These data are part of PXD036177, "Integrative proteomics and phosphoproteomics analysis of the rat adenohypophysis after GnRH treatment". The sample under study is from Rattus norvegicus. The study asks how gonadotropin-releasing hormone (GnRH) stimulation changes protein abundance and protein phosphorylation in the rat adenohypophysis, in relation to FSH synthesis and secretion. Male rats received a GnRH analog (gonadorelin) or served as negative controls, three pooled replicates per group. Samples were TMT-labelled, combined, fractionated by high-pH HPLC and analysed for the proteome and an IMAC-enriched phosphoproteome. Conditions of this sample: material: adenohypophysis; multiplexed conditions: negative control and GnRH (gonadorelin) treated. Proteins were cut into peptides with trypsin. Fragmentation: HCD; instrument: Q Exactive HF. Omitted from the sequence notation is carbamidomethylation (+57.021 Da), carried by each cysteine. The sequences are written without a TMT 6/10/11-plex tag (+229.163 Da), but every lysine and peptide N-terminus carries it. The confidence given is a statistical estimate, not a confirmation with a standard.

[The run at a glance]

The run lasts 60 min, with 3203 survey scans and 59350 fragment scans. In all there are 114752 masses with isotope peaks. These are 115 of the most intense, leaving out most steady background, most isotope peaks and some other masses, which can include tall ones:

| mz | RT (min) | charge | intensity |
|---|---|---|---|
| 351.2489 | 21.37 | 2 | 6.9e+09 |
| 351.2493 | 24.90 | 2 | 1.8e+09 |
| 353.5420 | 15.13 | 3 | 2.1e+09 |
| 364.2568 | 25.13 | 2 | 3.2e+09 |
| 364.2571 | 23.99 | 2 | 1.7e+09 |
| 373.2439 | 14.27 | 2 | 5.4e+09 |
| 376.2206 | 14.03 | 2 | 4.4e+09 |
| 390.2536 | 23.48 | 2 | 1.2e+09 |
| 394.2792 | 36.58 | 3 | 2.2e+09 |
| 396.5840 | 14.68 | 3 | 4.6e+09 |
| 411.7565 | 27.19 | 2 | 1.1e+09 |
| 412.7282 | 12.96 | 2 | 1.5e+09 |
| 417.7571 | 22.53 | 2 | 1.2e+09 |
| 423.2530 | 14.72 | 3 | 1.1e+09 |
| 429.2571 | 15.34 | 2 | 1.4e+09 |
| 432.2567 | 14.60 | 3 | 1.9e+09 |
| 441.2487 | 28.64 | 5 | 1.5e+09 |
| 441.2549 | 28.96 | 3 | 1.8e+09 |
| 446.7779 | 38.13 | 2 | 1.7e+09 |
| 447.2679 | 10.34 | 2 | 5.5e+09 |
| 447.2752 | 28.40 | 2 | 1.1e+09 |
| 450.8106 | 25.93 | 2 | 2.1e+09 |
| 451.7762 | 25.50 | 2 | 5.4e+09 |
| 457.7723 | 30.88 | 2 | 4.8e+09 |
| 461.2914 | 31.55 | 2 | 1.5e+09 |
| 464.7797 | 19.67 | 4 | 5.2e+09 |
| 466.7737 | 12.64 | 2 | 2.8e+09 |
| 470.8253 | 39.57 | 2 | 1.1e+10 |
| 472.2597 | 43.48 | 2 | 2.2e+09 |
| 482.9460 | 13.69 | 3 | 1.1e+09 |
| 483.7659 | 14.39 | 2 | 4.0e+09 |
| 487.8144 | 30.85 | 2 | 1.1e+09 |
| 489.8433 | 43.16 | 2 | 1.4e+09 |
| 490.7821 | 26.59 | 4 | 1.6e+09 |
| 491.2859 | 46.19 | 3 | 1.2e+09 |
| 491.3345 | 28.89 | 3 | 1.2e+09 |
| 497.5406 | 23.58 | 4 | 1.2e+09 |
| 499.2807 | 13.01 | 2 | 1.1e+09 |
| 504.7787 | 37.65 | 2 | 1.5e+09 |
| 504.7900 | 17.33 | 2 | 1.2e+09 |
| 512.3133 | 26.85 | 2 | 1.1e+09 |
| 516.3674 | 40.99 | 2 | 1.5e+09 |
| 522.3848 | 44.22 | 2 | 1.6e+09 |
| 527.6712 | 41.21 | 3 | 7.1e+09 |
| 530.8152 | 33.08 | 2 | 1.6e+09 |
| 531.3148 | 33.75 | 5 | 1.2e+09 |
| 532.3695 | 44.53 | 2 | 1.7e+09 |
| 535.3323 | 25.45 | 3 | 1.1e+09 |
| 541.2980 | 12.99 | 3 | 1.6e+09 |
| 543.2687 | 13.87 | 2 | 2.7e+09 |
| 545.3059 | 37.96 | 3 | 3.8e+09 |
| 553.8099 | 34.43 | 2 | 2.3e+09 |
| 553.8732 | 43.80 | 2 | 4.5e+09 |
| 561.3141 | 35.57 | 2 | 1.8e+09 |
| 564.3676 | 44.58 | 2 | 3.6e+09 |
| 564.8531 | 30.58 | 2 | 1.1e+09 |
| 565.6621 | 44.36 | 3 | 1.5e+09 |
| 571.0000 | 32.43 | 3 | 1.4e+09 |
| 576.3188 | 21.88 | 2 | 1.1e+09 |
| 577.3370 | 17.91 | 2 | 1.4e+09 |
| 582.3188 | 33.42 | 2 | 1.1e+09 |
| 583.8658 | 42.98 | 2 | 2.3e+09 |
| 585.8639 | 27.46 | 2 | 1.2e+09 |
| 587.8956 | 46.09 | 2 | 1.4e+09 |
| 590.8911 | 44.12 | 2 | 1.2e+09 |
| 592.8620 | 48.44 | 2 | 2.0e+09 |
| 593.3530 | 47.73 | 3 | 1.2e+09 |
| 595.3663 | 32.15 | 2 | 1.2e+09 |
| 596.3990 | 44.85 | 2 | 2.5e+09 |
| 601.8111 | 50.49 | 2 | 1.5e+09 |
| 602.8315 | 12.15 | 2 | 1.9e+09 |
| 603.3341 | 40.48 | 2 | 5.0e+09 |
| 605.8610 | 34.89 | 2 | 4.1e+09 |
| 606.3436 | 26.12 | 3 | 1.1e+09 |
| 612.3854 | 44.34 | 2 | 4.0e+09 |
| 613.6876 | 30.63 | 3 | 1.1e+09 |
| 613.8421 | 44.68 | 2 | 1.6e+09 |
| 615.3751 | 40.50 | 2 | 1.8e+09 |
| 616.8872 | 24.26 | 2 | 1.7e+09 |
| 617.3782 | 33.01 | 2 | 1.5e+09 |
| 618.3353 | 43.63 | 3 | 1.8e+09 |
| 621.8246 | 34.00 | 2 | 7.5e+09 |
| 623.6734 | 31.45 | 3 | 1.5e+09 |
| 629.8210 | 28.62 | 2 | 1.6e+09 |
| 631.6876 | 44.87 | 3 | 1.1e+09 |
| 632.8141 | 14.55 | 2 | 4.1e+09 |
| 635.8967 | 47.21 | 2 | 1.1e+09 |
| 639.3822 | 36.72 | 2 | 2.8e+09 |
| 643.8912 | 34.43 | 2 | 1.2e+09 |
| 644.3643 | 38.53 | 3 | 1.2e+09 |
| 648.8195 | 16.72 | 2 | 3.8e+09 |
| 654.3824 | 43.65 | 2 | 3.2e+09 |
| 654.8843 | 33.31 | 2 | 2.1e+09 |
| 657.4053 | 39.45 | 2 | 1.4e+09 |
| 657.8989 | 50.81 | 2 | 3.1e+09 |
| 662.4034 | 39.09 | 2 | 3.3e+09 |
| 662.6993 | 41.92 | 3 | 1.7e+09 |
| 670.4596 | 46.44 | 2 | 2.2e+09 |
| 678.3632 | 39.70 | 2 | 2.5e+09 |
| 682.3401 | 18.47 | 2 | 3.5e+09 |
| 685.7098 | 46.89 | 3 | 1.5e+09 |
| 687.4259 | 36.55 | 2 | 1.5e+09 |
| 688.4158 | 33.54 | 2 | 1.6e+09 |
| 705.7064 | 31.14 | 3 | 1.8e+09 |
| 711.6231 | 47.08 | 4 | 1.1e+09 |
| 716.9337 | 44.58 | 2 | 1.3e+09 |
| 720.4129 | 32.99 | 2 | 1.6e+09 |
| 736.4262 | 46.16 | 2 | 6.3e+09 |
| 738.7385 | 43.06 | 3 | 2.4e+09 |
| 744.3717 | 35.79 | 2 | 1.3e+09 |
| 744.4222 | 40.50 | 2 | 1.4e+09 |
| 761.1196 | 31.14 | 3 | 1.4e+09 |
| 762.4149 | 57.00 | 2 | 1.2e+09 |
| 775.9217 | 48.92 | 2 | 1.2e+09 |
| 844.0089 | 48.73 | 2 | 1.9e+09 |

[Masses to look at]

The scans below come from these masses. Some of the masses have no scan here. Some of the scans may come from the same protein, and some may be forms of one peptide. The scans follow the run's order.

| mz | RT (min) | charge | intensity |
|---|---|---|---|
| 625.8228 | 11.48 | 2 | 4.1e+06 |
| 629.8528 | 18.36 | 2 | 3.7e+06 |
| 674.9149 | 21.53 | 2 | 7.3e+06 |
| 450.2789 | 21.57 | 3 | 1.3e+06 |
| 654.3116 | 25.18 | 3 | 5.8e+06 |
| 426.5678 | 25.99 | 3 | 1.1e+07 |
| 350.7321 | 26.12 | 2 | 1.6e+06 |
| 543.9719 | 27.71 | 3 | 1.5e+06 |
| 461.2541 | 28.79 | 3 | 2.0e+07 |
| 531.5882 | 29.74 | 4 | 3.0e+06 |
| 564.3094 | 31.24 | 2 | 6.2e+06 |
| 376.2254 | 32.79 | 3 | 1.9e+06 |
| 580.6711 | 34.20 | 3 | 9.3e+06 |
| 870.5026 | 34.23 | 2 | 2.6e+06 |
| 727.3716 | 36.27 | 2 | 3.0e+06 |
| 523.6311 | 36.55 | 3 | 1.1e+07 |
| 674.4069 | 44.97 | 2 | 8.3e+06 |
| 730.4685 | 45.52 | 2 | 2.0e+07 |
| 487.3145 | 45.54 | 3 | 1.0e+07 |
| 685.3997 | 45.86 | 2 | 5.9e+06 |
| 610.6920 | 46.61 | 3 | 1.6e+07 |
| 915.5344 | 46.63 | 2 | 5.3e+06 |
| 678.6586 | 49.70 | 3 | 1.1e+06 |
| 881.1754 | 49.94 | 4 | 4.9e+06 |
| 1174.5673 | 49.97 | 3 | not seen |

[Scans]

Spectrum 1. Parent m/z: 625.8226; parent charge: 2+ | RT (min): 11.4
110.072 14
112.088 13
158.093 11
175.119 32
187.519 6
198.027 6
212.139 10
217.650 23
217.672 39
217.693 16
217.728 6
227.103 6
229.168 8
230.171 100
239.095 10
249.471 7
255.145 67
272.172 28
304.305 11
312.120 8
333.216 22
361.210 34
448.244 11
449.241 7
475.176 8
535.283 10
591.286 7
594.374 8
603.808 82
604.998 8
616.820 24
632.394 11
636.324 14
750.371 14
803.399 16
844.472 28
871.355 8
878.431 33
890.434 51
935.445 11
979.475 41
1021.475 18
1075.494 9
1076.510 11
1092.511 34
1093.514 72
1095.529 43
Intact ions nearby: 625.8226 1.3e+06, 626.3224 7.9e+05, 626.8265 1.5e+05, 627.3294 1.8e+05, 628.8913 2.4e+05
Fragment annotation:
y1+	175.119
y2+	272.172
y8+	803.399
y9+	890.434
b1+	361.210
b2+	448.244
b3+	535.283
b4+	636.324
b6+	750.371
b7+	878.431
b8+	979.475
y1-NH3+	158.093
y2-NH3+	255.145
a1+	333.216
parent-H2O++	616.820
imm. R-NH3	112.088
cleaved tag	230.171
Putative IDs:
1) MSSTGGQTPR (confidence 0.99)
Source protein: Protein IWS1 homolog (Iws1, Q3SWT4)

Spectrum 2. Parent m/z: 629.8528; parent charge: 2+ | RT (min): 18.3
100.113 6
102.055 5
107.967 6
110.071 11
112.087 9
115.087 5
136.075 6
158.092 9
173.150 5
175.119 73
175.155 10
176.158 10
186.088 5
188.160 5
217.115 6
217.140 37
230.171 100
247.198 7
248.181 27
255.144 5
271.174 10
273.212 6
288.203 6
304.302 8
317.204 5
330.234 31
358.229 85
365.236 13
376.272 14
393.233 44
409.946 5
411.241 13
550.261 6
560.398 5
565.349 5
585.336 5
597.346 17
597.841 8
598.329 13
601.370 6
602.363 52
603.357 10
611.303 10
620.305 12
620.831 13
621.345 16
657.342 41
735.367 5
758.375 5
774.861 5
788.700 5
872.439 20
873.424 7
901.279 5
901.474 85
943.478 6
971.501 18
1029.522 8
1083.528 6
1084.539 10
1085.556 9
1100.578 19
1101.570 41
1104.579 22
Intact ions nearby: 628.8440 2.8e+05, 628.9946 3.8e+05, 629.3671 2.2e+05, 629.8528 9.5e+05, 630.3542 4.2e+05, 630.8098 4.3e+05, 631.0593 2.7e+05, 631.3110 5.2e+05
Fragment annotation:
y1+	175.119
y2+	288.203
y5+	602.363
y8+	901.474
b1+	358.229
b4+	657.342
b6+	872.439
b7+	971.501
y1-NH3+	158.092
y2-NH3+	271.174
y5-NH3+	585.336
a1+	330.234
parent-NH3++	621.345
imm. R-NH3	112.087
cleaved tag	230.171
Putative IDs:
1) QPSDTNVIR (confidence 0.99)
Source protein: Tetratricopeptide repeat domain 9 (Ttc9, D3ZS76)

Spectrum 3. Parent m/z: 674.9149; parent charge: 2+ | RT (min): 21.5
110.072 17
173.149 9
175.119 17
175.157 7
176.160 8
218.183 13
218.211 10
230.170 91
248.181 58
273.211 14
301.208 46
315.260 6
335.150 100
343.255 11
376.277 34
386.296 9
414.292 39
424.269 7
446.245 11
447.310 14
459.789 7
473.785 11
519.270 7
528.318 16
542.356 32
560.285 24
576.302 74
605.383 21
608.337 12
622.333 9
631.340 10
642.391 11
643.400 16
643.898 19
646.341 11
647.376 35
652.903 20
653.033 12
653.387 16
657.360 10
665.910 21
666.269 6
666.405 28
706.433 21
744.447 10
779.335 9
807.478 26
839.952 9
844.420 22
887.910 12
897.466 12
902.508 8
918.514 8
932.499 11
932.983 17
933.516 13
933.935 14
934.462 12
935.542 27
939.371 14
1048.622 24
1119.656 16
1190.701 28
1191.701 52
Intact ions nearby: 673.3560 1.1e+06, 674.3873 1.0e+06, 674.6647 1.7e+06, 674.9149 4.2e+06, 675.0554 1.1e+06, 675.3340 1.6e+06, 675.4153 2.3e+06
Fragment annotation:
y1+	376.277
y2+	447.310
y4+	605.383
y5+	706.433
y6+	807.478
y7+	935.542
y8+	1048.622
b1+	301.208
b2+	414.292
b3+	542.356
b4+	643.400
b5+	744.447
b7+	902.508
y7-NH3+	918.514
a1+	273.211
a2+	386.296
parent-H2O++	665.910
parent-NH3++	666.405
cleaved tag	230.170
Putative IDs:
1) ALQTTGTAK (confidence 0.99)
Source protein: Nuclear pore complex protein Nup98-Nup96 (Nup98, P49793)

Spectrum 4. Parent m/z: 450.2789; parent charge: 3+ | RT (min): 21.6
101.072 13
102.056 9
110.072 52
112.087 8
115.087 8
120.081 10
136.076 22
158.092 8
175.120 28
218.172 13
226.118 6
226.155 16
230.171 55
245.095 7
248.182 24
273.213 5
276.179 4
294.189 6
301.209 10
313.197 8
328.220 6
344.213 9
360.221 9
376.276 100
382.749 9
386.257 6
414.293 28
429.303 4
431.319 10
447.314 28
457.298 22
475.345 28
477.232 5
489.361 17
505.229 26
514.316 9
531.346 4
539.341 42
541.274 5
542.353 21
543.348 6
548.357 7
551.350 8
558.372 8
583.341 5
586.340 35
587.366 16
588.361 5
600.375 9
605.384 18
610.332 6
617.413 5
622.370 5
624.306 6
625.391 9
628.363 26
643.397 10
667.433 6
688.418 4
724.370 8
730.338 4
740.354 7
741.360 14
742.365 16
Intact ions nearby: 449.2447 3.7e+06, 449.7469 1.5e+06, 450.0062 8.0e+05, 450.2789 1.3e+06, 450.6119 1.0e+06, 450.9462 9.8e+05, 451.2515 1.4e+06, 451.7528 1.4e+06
The same neutral mass as scan 3, in a different charge state and at about the same time. The peaks in common include that scan's b1+, b2+, b3+, b4+, y1+, y2+ and y4+.
Fragment annotation:
y1+	376.276
y2+	447.314
y3+	548.357
y4+	605.384
b1+	301.209
b2+	414.293
b3+	542.353
b4+	643.397
y2-H2O+	429.303
y4-H2O+	587.366
y4-NH3+	588.361
y4-H2O++	294.189
y5-H2O+	688.418
b4-H2O+	625.391
a1+	273.213
imm. Q	101.072
cleaved tag	230.171
Putative IDs:
1) ALQTTGTAK (confidence 0.99)
Source protein: Nuclear pore complex protein Nup98-Nup96 (Nup98, P49793)

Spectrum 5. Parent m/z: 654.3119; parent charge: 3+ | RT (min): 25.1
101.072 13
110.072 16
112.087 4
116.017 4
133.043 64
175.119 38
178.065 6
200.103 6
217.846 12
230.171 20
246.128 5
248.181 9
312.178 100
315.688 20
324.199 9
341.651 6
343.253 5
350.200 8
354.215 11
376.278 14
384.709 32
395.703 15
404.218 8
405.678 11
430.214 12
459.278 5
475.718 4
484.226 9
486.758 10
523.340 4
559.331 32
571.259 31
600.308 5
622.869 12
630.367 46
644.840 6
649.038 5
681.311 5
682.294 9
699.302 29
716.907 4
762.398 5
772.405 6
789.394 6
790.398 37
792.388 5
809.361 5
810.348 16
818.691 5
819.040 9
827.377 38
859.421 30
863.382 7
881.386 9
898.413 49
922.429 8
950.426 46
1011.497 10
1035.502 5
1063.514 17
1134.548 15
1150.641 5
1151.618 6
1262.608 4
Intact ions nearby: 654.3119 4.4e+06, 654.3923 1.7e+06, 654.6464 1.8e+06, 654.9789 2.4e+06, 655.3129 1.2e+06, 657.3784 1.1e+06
Fragment annotation:
y1+	175.119
y2+	312.178
y4+	484.226
y5+	571.259
y7+	827.377
y8+	898.413
y9+	1011.497
b1+	343.253
b3+	559.331
b4+	630.367
b5+	790.398
b6+	950.426
b7+	1063.514
b8+	1134.548
b9+	1262.608
y6-H2O+	681.311
y6-NH3+	682.294
y6-NH3++	341.651
y7-H2O+	809.361
y7-NH3+	810.348
y7-NH3++	405.678
y8-NH3+	881.386
a5+	762.398
a6+	922.429
AQ internal	200.103
imm. Q	101.072
imm. H	110.072
imm. R-NH3	112.087
imm. C(cam)	133.043
cleaved tag	230.171
Putative IDs:
1) ISEACCLAQQSGDHR (confidence 0.99)
Source protein: Nuclear pore complex protein Nup98-Nup96 (Nup98, P49793)

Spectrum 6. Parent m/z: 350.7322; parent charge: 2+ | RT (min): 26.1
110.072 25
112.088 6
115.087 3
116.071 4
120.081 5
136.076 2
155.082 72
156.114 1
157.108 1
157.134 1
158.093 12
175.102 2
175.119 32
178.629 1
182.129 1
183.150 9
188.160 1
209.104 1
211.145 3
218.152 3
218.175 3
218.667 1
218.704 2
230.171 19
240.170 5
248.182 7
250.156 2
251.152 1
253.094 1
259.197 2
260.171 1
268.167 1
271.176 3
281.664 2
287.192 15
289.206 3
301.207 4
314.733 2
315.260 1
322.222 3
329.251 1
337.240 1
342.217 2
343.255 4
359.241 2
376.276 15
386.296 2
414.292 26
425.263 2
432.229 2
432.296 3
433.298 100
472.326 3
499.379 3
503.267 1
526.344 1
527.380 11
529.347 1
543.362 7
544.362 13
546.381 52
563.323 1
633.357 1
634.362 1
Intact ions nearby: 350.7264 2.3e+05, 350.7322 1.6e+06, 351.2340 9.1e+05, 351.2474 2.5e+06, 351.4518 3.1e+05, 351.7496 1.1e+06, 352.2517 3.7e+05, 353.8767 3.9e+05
Fragment annotation: no ion series assigned
Putative IDs: unassigned

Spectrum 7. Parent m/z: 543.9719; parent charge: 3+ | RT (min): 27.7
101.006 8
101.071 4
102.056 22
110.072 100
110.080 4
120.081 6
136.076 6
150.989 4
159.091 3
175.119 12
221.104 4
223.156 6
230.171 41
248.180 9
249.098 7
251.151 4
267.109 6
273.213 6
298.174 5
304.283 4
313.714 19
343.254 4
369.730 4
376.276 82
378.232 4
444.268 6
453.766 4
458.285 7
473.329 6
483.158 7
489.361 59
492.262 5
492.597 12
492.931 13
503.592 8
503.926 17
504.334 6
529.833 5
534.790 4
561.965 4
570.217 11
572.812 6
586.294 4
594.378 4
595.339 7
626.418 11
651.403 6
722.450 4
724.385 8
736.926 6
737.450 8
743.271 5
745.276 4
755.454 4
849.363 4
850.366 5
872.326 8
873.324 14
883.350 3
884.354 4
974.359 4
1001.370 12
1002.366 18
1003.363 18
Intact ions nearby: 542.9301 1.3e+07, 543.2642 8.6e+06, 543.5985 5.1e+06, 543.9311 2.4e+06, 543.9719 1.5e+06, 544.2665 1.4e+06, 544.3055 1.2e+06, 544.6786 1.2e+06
Fragment annotation:
y1+	376.276
y2+	504.334
y3+	651.403
y6++	453.766
b1+	343.254
b2+	458.285
b3+	595.339
b3++	298.174
b4+	724.385
imm. Q	101.071
imm. E	102.056
imm. H	110.072
imm. F	120.081
cleaved tag	230.171
Putative IDs:
1) IDHEPSAFQK (confidence 0.99)
Source protein: Lipase member H (Liph, Q32PY2)

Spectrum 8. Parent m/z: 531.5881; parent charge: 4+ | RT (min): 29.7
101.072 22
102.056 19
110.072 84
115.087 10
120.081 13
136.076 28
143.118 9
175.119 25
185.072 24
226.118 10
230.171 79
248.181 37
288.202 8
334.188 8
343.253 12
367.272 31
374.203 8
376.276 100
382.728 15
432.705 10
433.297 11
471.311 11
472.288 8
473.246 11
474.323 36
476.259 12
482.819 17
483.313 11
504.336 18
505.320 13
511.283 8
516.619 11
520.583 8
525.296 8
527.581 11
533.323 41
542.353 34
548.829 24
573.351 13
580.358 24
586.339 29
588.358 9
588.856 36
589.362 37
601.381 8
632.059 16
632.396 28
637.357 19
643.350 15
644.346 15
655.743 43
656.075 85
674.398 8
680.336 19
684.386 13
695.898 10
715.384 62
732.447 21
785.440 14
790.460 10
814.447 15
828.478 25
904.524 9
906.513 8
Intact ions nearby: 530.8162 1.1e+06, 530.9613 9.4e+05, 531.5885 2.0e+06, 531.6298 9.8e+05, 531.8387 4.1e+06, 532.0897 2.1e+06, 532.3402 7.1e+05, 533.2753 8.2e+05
Fragment annotation:
y1+	376.276
y2++	367.272
y4++	474.323
y6++	580.358
b4++	482.819
b6++	588.856
b8++	695.898
b3-H2O+	589.362
imm. Y	136.076
cleaved tag	230.171
Putative IDs:
1) TYLKPDVDKK (confidence 0.90)
Source protein: Double C2-like domain-containing protein beta (Doc2b, P70610)

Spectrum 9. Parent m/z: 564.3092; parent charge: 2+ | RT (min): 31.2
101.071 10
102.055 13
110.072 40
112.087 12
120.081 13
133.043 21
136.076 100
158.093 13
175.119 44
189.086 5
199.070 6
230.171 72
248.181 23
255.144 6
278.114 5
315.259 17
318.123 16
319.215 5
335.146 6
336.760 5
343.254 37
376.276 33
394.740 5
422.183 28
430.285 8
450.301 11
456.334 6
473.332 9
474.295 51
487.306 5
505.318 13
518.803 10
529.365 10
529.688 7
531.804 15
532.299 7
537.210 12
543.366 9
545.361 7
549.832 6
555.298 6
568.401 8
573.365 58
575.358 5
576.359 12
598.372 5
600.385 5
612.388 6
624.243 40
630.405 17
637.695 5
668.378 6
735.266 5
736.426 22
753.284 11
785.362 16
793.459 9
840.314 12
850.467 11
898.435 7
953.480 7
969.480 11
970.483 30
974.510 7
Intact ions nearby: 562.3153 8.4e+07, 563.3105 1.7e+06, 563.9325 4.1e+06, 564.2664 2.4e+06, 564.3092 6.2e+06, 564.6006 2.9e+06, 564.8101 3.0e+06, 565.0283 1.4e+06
Fragment annotation:
y1+	175.119
y2+	335.146
y6+	785.362
b1+	343.254
b2+	430.285
b3+	543.366
b4+	630.405
b5+	793.459
b6+	953.480
y1-NH3+	158.093
y2-NH3+	318.123
b4-H2O+	612.388
a1+	315.259
parent-H2O++	555.298
imm. R-NH3	112.087
imm. C(cam)	133.043
imm. Y	136.076
cleaved tag	230.171
Putative IDs:
1) LSISYCR (confidence 0.99)
Source protein: Large ribosomal subunit protein mL62 (Mrpl58, A0A8I6GEF9)
Likely interfering peptide: LMVYNSESDSCR, 3+, precursor 563.93. Ions: y3+ 422.183, b2+ 474.295, y4+ 537.210, b3+ 573.365, y5+ 624.243, b4+ 736.426, y6+ 753.284, y7+ 840.314, b5+ 850.467

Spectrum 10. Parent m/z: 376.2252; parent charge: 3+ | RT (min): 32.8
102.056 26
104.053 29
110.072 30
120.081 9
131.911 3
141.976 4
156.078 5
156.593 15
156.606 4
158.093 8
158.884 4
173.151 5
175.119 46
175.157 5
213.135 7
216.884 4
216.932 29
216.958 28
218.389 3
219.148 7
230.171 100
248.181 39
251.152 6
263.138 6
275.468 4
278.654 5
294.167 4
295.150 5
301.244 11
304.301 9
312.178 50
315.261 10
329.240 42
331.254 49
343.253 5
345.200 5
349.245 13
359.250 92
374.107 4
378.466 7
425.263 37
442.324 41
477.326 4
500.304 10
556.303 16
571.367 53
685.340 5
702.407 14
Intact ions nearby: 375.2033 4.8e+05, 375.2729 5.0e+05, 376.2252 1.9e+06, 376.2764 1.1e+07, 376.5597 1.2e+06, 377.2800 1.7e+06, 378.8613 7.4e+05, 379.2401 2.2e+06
Fragment annotation:
y1+	175.119
y2+	312.178
y2++	156.593
y3+	425.263
y3++	213.135
y4+	556.303
y4++	278.654
y5+	685.340
b1+	329.240
b2+	442.324
b3+	571.367
b4+	702.407
y1-NH3+	158.093
y2-H2O+	294.167
y2-NH3+	295.150
a1+	301.244
LH internal	251.152
imm. E	102.056
imm. M	104.053
imm. H	110.072
cleaved tag	230.171
Putative IDs:
1) VIEMLHR (confidence 0.99)
Source protein: Nuclear pore complex protein Nup98-Nup96 (Nup98, P49793)

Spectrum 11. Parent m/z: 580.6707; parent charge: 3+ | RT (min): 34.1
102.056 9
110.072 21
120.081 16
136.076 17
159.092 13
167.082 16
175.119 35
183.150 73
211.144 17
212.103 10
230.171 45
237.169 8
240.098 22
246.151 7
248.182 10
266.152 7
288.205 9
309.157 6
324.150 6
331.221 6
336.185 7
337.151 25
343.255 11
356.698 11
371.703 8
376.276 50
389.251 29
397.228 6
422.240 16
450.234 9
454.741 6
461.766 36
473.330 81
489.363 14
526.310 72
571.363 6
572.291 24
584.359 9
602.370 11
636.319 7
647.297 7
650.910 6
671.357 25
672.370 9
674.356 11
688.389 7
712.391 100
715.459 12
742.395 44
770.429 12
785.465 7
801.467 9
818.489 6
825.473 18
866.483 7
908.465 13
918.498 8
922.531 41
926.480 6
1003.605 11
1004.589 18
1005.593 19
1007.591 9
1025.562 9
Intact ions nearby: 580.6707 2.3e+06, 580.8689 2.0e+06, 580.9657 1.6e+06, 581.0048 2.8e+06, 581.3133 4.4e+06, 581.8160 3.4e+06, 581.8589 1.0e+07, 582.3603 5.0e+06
Fragment annotation:
y1+	376.276
y2+	473.330
y2++	237.169
y3+	602.370
y4+	715.459
b1+	331.221
b4+	671.357
b5+	742.395
b7+	926.480
b8+	1025.562
y3-H2O+	584.359
b7-H2O+	908.465
imm. E	102.056
cleaved tag	230.171
Putative IDs:
1) TPNEAPSVLEPK (confidence 0.99)
Source protein: PNN interacting serine and arginine rich protein (Pnisr, F1MAQ8)

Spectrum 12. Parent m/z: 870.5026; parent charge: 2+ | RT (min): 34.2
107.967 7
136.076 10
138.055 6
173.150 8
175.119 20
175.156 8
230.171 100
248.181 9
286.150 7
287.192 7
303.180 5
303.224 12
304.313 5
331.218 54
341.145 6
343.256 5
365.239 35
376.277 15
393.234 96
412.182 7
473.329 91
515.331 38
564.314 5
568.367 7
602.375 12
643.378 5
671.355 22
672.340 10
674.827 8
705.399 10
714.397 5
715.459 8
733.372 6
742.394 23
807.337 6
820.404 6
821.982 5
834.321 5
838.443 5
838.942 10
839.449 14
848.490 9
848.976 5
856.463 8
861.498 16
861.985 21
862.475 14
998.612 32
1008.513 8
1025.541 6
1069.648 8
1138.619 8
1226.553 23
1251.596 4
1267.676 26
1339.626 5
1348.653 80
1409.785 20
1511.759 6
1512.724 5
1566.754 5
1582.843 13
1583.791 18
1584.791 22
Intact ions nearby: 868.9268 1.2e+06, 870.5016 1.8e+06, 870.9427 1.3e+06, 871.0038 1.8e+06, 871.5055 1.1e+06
Same neutral mass as scan 11, in a different charge state and at about the same time. Recurring here: that scan's b1+, b4+, b5+, b8+, y1+, y2+, y3+ and y4+.
Fragment annotation:
y1+	376.277
y2+	473.329
y3+	602.375
y4+	715.459
y7+	998.612
y8+	1069.648
y11+	1409.785
y11++	705.399
b1+	331.218
b4+	671.355
b5+	742.394
b6+	839.449
b8+	1025.541
b10+	1267.676
b8-NH3+	1008.513
a1+	303.224
a5+	714.397
parent-H2O++	861.498
parent-NH3++	861.985
PNE internal	341.145
PNEA internal	412.182
cleaved tag	230.171
Putative IDs:
1) TPNEAPSVLEPK (confidence 0.99)
Source protein: PNN interacting serine and arginine rich protein (Pnisr, F1MAQ8)
Likely interfering peptide: YPGGESYQDLVQR, 2+, precursor 870.94. Ions: y1+ 175.119, y2+ 303.180, y4+ 515.331, b5+ 733.372, b6+ 820.404, b9+ 1226.553, y11+ 1251.596, y12+ 1348.653

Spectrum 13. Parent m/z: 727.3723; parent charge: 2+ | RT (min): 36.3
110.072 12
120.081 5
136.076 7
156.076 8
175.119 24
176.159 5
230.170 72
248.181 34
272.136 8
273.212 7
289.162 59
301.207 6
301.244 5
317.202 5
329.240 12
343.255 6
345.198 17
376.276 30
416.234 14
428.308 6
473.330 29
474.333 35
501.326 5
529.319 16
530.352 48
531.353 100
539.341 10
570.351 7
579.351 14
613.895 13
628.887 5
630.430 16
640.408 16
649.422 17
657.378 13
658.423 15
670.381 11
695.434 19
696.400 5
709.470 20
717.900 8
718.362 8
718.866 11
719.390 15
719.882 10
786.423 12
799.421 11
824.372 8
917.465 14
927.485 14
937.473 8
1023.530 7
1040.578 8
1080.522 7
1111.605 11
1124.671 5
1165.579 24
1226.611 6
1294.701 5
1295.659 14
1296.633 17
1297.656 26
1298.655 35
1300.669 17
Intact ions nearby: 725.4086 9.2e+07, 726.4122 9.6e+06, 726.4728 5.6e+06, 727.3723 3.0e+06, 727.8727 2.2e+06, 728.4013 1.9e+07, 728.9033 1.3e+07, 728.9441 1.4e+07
Fragment annotation:
y1+	175.119
y2+	289.162
b1+	301.207
b6+	937.473
b8+	1165.579
y2-NH3+	272.136
a1+	273.212
parent-H2O++	718.362
imm. F	120.081
cleaved tag	230.170
parent-H2O++ 13C	718.866
Putative IDs:
1) ACESFLLDNR (confidence 0.99)
Source protein: Acyl-coenzyme A thioesterase 11 (Acot11, F1LX28)

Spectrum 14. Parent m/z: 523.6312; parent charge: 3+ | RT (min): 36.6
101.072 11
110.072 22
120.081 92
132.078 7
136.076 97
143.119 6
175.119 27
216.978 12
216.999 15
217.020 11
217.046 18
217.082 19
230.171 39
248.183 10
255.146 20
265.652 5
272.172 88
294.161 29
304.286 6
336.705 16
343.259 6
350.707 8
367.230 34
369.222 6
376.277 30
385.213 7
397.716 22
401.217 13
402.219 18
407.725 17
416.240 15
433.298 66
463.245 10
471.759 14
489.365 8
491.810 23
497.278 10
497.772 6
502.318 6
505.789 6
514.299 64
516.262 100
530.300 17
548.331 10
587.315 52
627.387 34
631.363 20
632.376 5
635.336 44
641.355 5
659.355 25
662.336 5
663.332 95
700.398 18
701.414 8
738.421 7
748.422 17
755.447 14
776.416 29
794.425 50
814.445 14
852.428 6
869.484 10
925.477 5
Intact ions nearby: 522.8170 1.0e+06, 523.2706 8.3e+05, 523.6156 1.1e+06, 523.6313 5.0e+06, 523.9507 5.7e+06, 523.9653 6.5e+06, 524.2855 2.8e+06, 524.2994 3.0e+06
Fragment annotation:
y1+	175.119
y2+	272.172
y3+	401.217
y4+	514.299
y5+	627.387
y6+	755.447
y7+	869.484
b1+	367.230
b2+	530.300
b2++	265.652
b3+	587.315
b3++	294.161
b4+	700.398
b4++	350.707
b5+	814.445
b5++	407.725
b6++	471.759
y2-NH3+	255.146
y4-NH3+	497.278
y6-NH3+	738.421
y6-H2O++	369.222
b6-NH3+	925.477
b6-NH3++	463.245
imm. Q	101.072
imm. H	110.072
imm. Y	136.076
cleaved tag	230.171
Putative IDs:
1) HYGLNQLLEPR (confidence 0.99)
Source protein: Nuclear pore complex protein Nup98-Nup96 (Nup98, P49793)

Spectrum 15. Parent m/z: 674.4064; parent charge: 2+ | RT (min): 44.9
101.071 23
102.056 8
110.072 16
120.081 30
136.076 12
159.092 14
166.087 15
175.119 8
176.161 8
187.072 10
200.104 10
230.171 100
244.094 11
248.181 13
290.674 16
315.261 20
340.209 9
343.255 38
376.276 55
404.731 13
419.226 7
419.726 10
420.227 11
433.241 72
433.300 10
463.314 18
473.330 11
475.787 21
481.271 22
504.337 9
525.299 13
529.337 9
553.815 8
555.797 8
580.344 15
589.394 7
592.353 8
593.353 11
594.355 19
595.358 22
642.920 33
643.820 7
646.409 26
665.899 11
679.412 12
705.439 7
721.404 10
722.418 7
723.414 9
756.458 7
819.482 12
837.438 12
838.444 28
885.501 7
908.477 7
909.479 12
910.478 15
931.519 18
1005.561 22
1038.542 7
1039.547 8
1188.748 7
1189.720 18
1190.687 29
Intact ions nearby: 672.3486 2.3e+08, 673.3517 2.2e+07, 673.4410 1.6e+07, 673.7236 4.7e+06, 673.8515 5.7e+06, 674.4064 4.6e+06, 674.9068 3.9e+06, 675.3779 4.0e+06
Fragment annotation:
y1+	376.276
y2+	463.314
y3+	592.353
y4+	705.439
y5+	819.482
y6+	1005.561
b1+	343.255
b2+	529.337
b4+	756.458
b5+	885.501
a1+	315.261
parent-NH3++	665.899
imm. E	102.056
imm. W	159.092
cleaved tag	230.171
Putative IDs:
1) LWNLESK (confidence 0.99)
Source protein: Striatin (Strn, P70483)

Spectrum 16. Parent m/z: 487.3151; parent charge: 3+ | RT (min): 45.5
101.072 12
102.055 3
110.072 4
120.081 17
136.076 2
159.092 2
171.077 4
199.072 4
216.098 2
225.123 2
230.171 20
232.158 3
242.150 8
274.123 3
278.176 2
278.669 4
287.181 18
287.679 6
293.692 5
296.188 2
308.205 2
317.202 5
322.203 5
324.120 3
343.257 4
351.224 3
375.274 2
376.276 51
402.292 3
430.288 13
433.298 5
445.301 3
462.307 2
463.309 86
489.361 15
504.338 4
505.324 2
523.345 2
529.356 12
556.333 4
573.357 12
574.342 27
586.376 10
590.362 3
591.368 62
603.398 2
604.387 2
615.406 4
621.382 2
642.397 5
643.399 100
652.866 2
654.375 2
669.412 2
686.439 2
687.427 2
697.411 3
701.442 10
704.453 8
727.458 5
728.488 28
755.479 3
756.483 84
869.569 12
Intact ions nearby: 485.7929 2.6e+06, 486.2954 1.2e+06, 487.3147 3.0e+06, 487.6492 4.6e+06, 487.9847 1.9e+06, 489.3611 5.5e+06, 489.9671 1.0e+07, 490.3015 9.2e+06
Fragment annotation:
y1+	376.276
y2+	463.309
y2++	232.158
y3+	591.368
y3++	296.188
y4+	704.453
b1+	317.202
b2+	430.288
b3+	529.356
b4+	586.376
b5+	643.399
b6+	756.483
b7+	869.569
y2-H2O+	445.301
y3-H2O+	573.357
y3-NH3+	574.342
y3-H2O++	287.181
y4-H2O+	686.439
y4-NH3+	687.427
a2+	402.292
a5+	615.406
a6+	728.488
QS internal	216.098
LQ internal	242.150
imm. Q	101.072
cleaved tag	230.171
Putative IDs:
1) SIVGGLLQSK (confidence 0.99)
Source protein: Nuclear pore complex protein Nup98-Nup96 (Nup98, P49793)

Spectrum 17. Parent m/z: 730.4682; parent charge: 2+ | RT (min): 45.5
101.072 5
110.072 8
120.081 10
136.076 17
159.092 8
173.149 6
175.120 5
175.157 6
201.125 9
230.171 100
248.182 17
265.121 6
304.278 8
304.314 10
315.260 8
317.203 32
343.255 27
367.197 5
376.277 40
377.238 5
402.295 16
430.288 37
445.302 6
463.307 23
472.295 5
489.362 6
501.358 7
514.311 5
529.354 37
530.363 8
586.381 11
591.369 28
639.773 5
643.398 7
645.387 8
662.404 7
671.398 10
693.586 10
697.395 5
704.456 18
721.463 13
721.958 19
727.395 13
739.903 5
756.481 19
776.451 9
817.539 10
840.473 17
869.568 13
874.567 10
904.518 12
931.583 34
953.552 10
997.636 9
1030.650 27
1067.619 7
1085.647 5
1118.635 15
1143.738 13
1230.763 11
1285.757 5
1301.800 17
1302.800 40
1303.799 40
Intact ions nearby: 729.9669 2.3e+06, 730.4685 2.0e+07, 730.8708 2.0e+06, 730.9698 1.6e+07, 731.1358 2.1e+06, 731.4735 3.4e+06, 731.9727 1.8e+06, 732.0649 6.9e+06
The same neutral mass as scan 16, at another charge and at about the same time. Shared peaks include that scan's b4+, b5+, b6+, b7+, y1+, y2+, y3+ and y4+.
Fragment annotation:
y1+	376.277
y2+	463.307
y3+	591.369
y4+	704.456
y5+	817.539
y6+	874.567
y7+	931.583
y8+	1030.650
y9+	1143.738
b1+	317.203
b2+	430.288
b3+	529.354
b4+	586.381
b5+	643.398
b6+	756.481
b7+	869.568
b8+	997.636
y2-H2O+	445.302
b9-NH3+	1067.619
a2+	402.295
a3+	501.358
parent-H2O++	721.463
parent-NH3++	721.958
imm. Q	101.072
cleaved tag	230.171
Putative IDs:
1) SIVGGLLQSK (confidence 0.99)
Source protein: Nuclear pore complex protein Nup98-Nup96 (Nup98, P49793)

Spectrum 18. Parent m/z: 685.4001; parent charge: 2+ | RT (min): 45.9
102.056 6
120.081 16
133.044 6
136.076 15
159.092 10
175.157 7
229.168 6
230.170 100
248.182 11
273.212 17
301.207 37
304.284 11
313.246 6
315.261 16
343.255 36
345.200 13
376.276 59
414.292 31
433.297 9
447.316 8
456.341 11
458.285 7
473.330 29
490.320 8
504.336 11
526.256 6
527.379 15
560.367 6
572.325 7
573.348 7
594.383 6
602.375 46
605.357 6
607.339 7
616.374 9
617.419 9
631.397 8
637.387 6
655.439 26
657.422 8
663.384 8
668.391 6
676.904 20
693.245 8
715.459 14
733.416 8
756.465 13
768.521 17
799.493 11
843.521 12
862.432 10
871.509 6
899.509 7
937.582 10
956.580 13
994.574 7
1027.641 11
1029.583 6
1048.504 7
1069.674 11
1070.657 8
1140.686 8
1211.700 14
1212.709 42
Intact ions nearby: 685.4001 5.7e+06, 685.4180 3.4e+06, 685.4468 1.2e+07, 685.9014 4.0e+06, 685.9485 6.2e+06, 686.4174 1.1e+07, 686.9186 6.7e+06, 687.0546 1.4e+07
Fragment annotation:
y1+	376.276
y2+	490.320
y3+	637.387
b1+	345.200
b2+	458.285
b3+	605.357
b4+	733.416
imm. F	120.081
cleaved tag	230.170
Putative IDs:
1) DLFQFNK (confidence 0.90)
Source protein: LLGL scribble cell polarity complex component 2 (Llgl2, A0A8I5Y153)
Likely interfering peptide: LAIQLPEK, 2+, precursor 685.45. Ions: b2+ 414.292, b3+ 527.379, y3+ 602.375, b4+ 655.439, y4+ 715.459, b5+ 768.521, y5+ 843.521, y7+ 1027.641

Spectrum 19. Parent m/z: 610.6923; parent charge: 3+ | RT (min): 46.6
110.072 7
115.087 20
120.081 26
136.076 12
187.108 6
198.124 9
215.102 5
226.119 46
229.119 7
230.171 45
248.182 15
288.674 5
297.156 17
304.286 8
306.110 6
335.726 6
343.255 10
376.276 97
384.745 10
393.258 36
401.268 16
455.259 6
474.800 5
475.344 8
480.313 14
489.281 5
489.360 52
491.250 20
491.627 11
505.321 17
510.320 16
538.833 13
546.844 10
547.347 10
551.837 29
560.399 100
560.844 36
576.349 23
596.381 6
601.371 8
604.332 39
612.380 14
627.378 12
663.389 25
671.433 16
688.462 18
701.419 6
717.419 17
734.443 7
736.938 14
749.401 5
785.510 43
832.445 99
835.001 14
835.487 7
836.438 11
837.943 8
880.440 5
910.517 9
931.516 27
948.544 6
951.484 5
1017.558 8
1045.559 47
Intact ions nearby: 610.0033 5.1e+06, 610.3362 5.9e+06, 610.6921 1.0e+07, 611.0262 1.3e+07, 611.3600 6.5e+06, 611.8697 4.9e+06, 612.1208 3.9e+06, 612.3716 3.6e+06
Fragment annotation:
y1+	376.276
y2+	489.360
y3+	560.399
y4+	688.462
y5+	785.510
y5++	393.258
b2+	491.250
b3+	604.332
b4+	717.419
b5+	832.445
b6+	931.516
b7+	1045.559
y4-NH3+	671.433
y5-NH3++	384.745
a7+	1017.558
DV-CO internal	187.108
PQ-CO internal	198.124
DV internal	215.102
PQ internal	226.119
LD internal	229.119
PQA internal	297.156
cleaved tag	230.171
Putative IDs:
1) TCILDVNPQALK (confidence 0.99)
Source protein: Protein associated with LIN7 2, MAGUK p55 family member (Pals2, B5DFE0)

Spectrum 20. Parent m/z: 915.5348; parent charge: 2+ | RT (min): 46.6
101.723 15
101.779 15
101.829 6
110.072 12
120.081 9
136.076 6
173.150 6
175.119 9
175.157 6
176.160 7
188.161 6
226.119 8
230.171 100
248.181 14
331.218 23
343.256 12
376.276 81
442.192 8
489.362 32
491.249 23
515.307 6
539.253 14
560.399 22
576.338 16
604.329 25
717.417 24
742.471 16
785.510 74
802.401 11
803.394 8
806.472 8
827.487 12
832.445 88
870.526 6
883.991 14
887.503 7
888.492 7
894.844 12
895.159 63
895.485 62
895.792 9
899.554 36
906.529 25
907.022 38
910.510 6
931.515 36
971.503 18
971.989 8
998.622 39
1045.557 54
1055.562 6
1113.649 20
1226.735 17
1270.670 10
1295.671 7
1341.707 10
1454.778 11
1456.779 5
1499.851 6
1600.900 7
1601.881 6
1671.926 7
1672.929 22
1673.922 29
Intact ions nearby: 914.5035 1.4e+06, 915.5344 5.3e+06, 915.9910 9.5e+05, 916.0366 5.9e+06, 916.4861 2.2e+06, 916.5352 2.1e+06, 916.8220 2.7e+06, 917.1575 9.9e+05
The same neutral mass as scan 19, in a different charge state and at about the same time. The peaks in common include that scan's b4+, b5+, b6+, b7+, y1+, y2+, y3+ and y5+.
Fragment annotation:
y1+	376.276
y2+	489.362
y3+	560.399
y5+	785.510
y6+	899.554
y7+	998.622
y8+	1113.649
y9+	1226.735
y11+	1499.851
b1+	331.218
b2+	491.249
b3+	604.329
b4+	717.417
b5+	832.445
b6+	931.515
b7+	1045.557
b9+	1270.670
b10+	1341.707
b11+	1454.778
a3+	576.338
parent-H2O++	906.529
parent-NH3++	907.022
PQ internal	226.119
cleaved tag	230.171
Putative IDs:
1) TCILDVNPQALK (confidence 0.99)
Source protein: Protein associated with LIN7 2, MAGUK p55 family member (Pals2, B5DFE0)

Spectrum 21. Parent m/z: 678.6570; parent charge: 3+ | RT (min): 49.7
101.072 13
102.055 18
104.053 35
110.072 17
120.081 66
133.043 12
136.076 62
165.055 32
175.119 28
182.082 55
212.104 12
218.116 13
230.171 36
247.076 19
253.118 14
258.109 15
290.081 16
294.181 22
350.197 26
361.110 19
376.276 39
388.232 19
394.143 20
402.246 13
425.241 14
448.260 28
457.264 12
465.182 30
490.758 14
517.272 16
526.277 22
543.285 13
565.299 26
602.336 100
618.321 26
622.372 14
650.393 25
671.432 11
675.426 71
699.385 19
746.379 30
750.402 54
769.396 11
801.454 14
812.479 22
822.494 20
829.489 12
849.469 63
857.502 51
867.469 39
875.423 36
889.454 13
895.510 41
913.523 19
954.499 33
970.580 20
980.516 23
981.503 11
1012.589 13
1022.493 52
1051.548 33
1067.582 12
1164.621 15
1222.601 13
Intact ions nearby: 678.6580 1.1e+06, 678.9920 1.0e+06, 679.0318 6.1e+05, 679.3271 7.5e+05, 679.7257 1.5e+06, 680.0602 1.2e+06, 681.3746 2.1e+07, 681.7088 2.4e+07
Fragment annotation:
y1+	182.082
y2+	253.118
b5+	750.402
b6+	849.469
b7+	980.516
b8+	1051.548
b9+	1164.621
imm. Q	101.072
imm. E	102.055
imm. M	104.053
imm. F	120.081
imm. C(cam)	133.043
imm. Y	136.076
cleaved tag	230.171
Putative IDs:
1) FQSSAVMALQEACEAY (confidence 0.90)
Source protein: Histone H3.1 (Q6LED0)

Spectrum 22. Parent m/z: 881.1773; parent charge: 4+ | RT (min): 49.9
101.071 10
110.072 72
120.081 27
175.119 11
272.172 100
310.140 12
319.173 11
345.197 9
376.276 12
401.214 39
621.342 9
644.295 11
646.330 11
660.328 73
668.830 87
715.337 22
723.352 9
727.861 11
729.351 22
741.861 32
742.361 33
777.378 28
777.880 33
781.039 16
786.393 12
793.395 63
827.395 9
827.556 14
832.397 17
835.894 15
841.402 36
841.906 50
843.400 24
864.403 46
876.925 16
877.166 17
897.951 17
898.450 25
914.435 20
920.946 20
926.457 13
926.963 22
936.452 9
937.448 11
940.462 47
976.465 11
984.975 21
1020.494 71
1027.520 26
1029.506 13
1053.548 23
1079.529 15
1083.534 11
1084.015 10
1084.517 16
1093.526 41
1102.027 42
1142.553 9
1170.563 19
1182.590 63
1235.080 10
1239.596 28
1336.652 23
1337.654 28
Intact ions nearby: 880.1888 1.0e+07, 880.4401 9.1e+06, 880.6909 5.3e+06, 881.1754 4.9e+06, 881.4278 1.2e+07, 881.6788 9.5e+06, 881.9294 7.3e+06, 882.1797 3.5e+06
Fragment annotation: no ion series assigned
Putative IDs: no reliable match

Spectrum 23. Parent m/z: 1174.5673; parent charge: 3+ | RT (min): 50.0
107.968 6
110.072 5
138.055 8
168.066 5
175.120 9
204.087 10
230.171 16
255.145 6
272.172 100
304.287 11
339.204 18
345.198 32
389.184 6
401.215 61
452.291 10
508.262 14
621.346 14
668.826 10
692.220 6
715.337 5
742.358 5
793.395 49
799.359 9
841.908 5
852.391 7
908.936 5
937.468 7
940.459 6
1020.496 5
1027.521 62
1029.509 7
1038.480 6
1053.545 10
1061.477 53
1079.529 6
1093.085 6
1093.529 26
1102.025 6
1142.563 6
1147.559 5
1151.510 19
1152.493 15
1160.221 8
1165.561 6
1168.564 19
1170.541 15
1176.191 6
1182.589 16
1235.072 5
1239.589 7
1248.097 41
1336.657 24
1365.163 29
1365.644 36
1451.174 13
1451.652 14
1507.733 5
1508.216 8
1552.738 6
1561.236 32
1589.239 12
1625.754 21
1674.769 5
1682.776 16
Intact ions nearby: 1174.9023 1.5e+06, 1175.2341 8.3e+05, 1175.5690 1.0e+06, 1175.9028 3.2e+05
Fragment annotation: no ion series assigned
Putative IDs: none found

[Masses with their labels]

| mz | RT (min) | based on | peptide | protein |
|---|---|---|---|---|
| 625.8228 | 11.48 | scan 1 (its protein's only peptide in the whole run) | MSSTGGQTPR | Iws1 (rests on one peptide) |
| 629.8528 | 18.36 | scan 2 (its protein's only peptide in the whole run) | QPSDTNVIR | Ttc9 (rests on one peptide) |
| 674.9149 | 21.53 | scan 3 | ALQTTGTAK | Nup98 |
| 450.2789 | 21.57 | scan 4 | ALQTTGTAK | Nup98 |
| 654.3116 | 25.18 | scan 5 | ISEACCLAQQSGDHR | Nup98 |
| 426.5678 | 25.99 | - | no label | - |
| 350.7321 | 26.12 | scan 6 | no label | - |
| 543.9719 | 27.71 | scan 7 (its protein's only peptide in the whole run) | IDHEPSAFQK | Liph (rests on one peptide) |
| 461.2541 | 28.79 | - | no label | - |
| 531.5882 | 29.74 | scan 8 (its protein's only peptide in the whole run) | TYLKPDVDKK | Doc2b (rests on one peptide) |
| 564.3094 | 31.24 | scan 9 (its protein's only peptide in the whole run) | LSISYCR | Mrpl58 (rests on one peptide) |
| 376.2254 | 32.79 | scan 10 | VIEMLHR | Nup98 |
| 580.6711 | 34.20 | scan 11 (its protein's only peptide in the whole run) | TPNEAPSVLEPK | Pnisr (rests on one peptide) |
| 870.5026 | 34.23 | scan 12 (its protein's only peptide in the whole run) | TPNEAPSVLEPK | Pnisr (rests on one peptide) |
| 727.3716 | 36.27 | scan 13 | ACESFLLDNR | Acot11 |
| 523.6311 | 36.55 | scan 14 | HYGLNQLLEPR | Nup98 |
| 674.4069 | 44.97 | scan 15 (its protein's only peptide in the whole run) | LWNLESK | Strn (rests on one peptide) |
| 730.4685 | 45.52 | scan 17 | SIVGGLLQSK | Nup98 |
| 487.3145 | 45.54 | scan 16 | SIVGGLLQSK | Nup98 |
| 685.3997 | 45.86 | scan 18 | DLFQFNK | Llgl2 |
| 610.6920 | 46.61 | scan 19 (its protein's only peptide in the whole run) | TCILDVNPQALK | Pals2 (rests on one peptide) |
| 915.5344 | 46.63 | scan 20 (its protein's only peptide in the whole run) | TCILDVNPQALK | Pals2 (rests on one peptide) |
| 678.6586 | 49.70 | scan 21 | FQSSAVMALQEACEAY | Histone H3.1 (Q6LED0) |
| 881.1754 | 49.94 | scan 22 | no label | - |
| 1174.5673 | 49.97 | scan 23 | no label | - |

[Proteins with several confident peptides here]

- Scans 3, 4, 5, 10, 14, 16 and 17: 5 peptides of Nuclear pore complex protein Nup98-Nup96 (Nup98, P49793). These scans cover residues 564-572, 1042-1051, 1342-1356, 1502-1512 and 1698-1704 of its 1816 residues.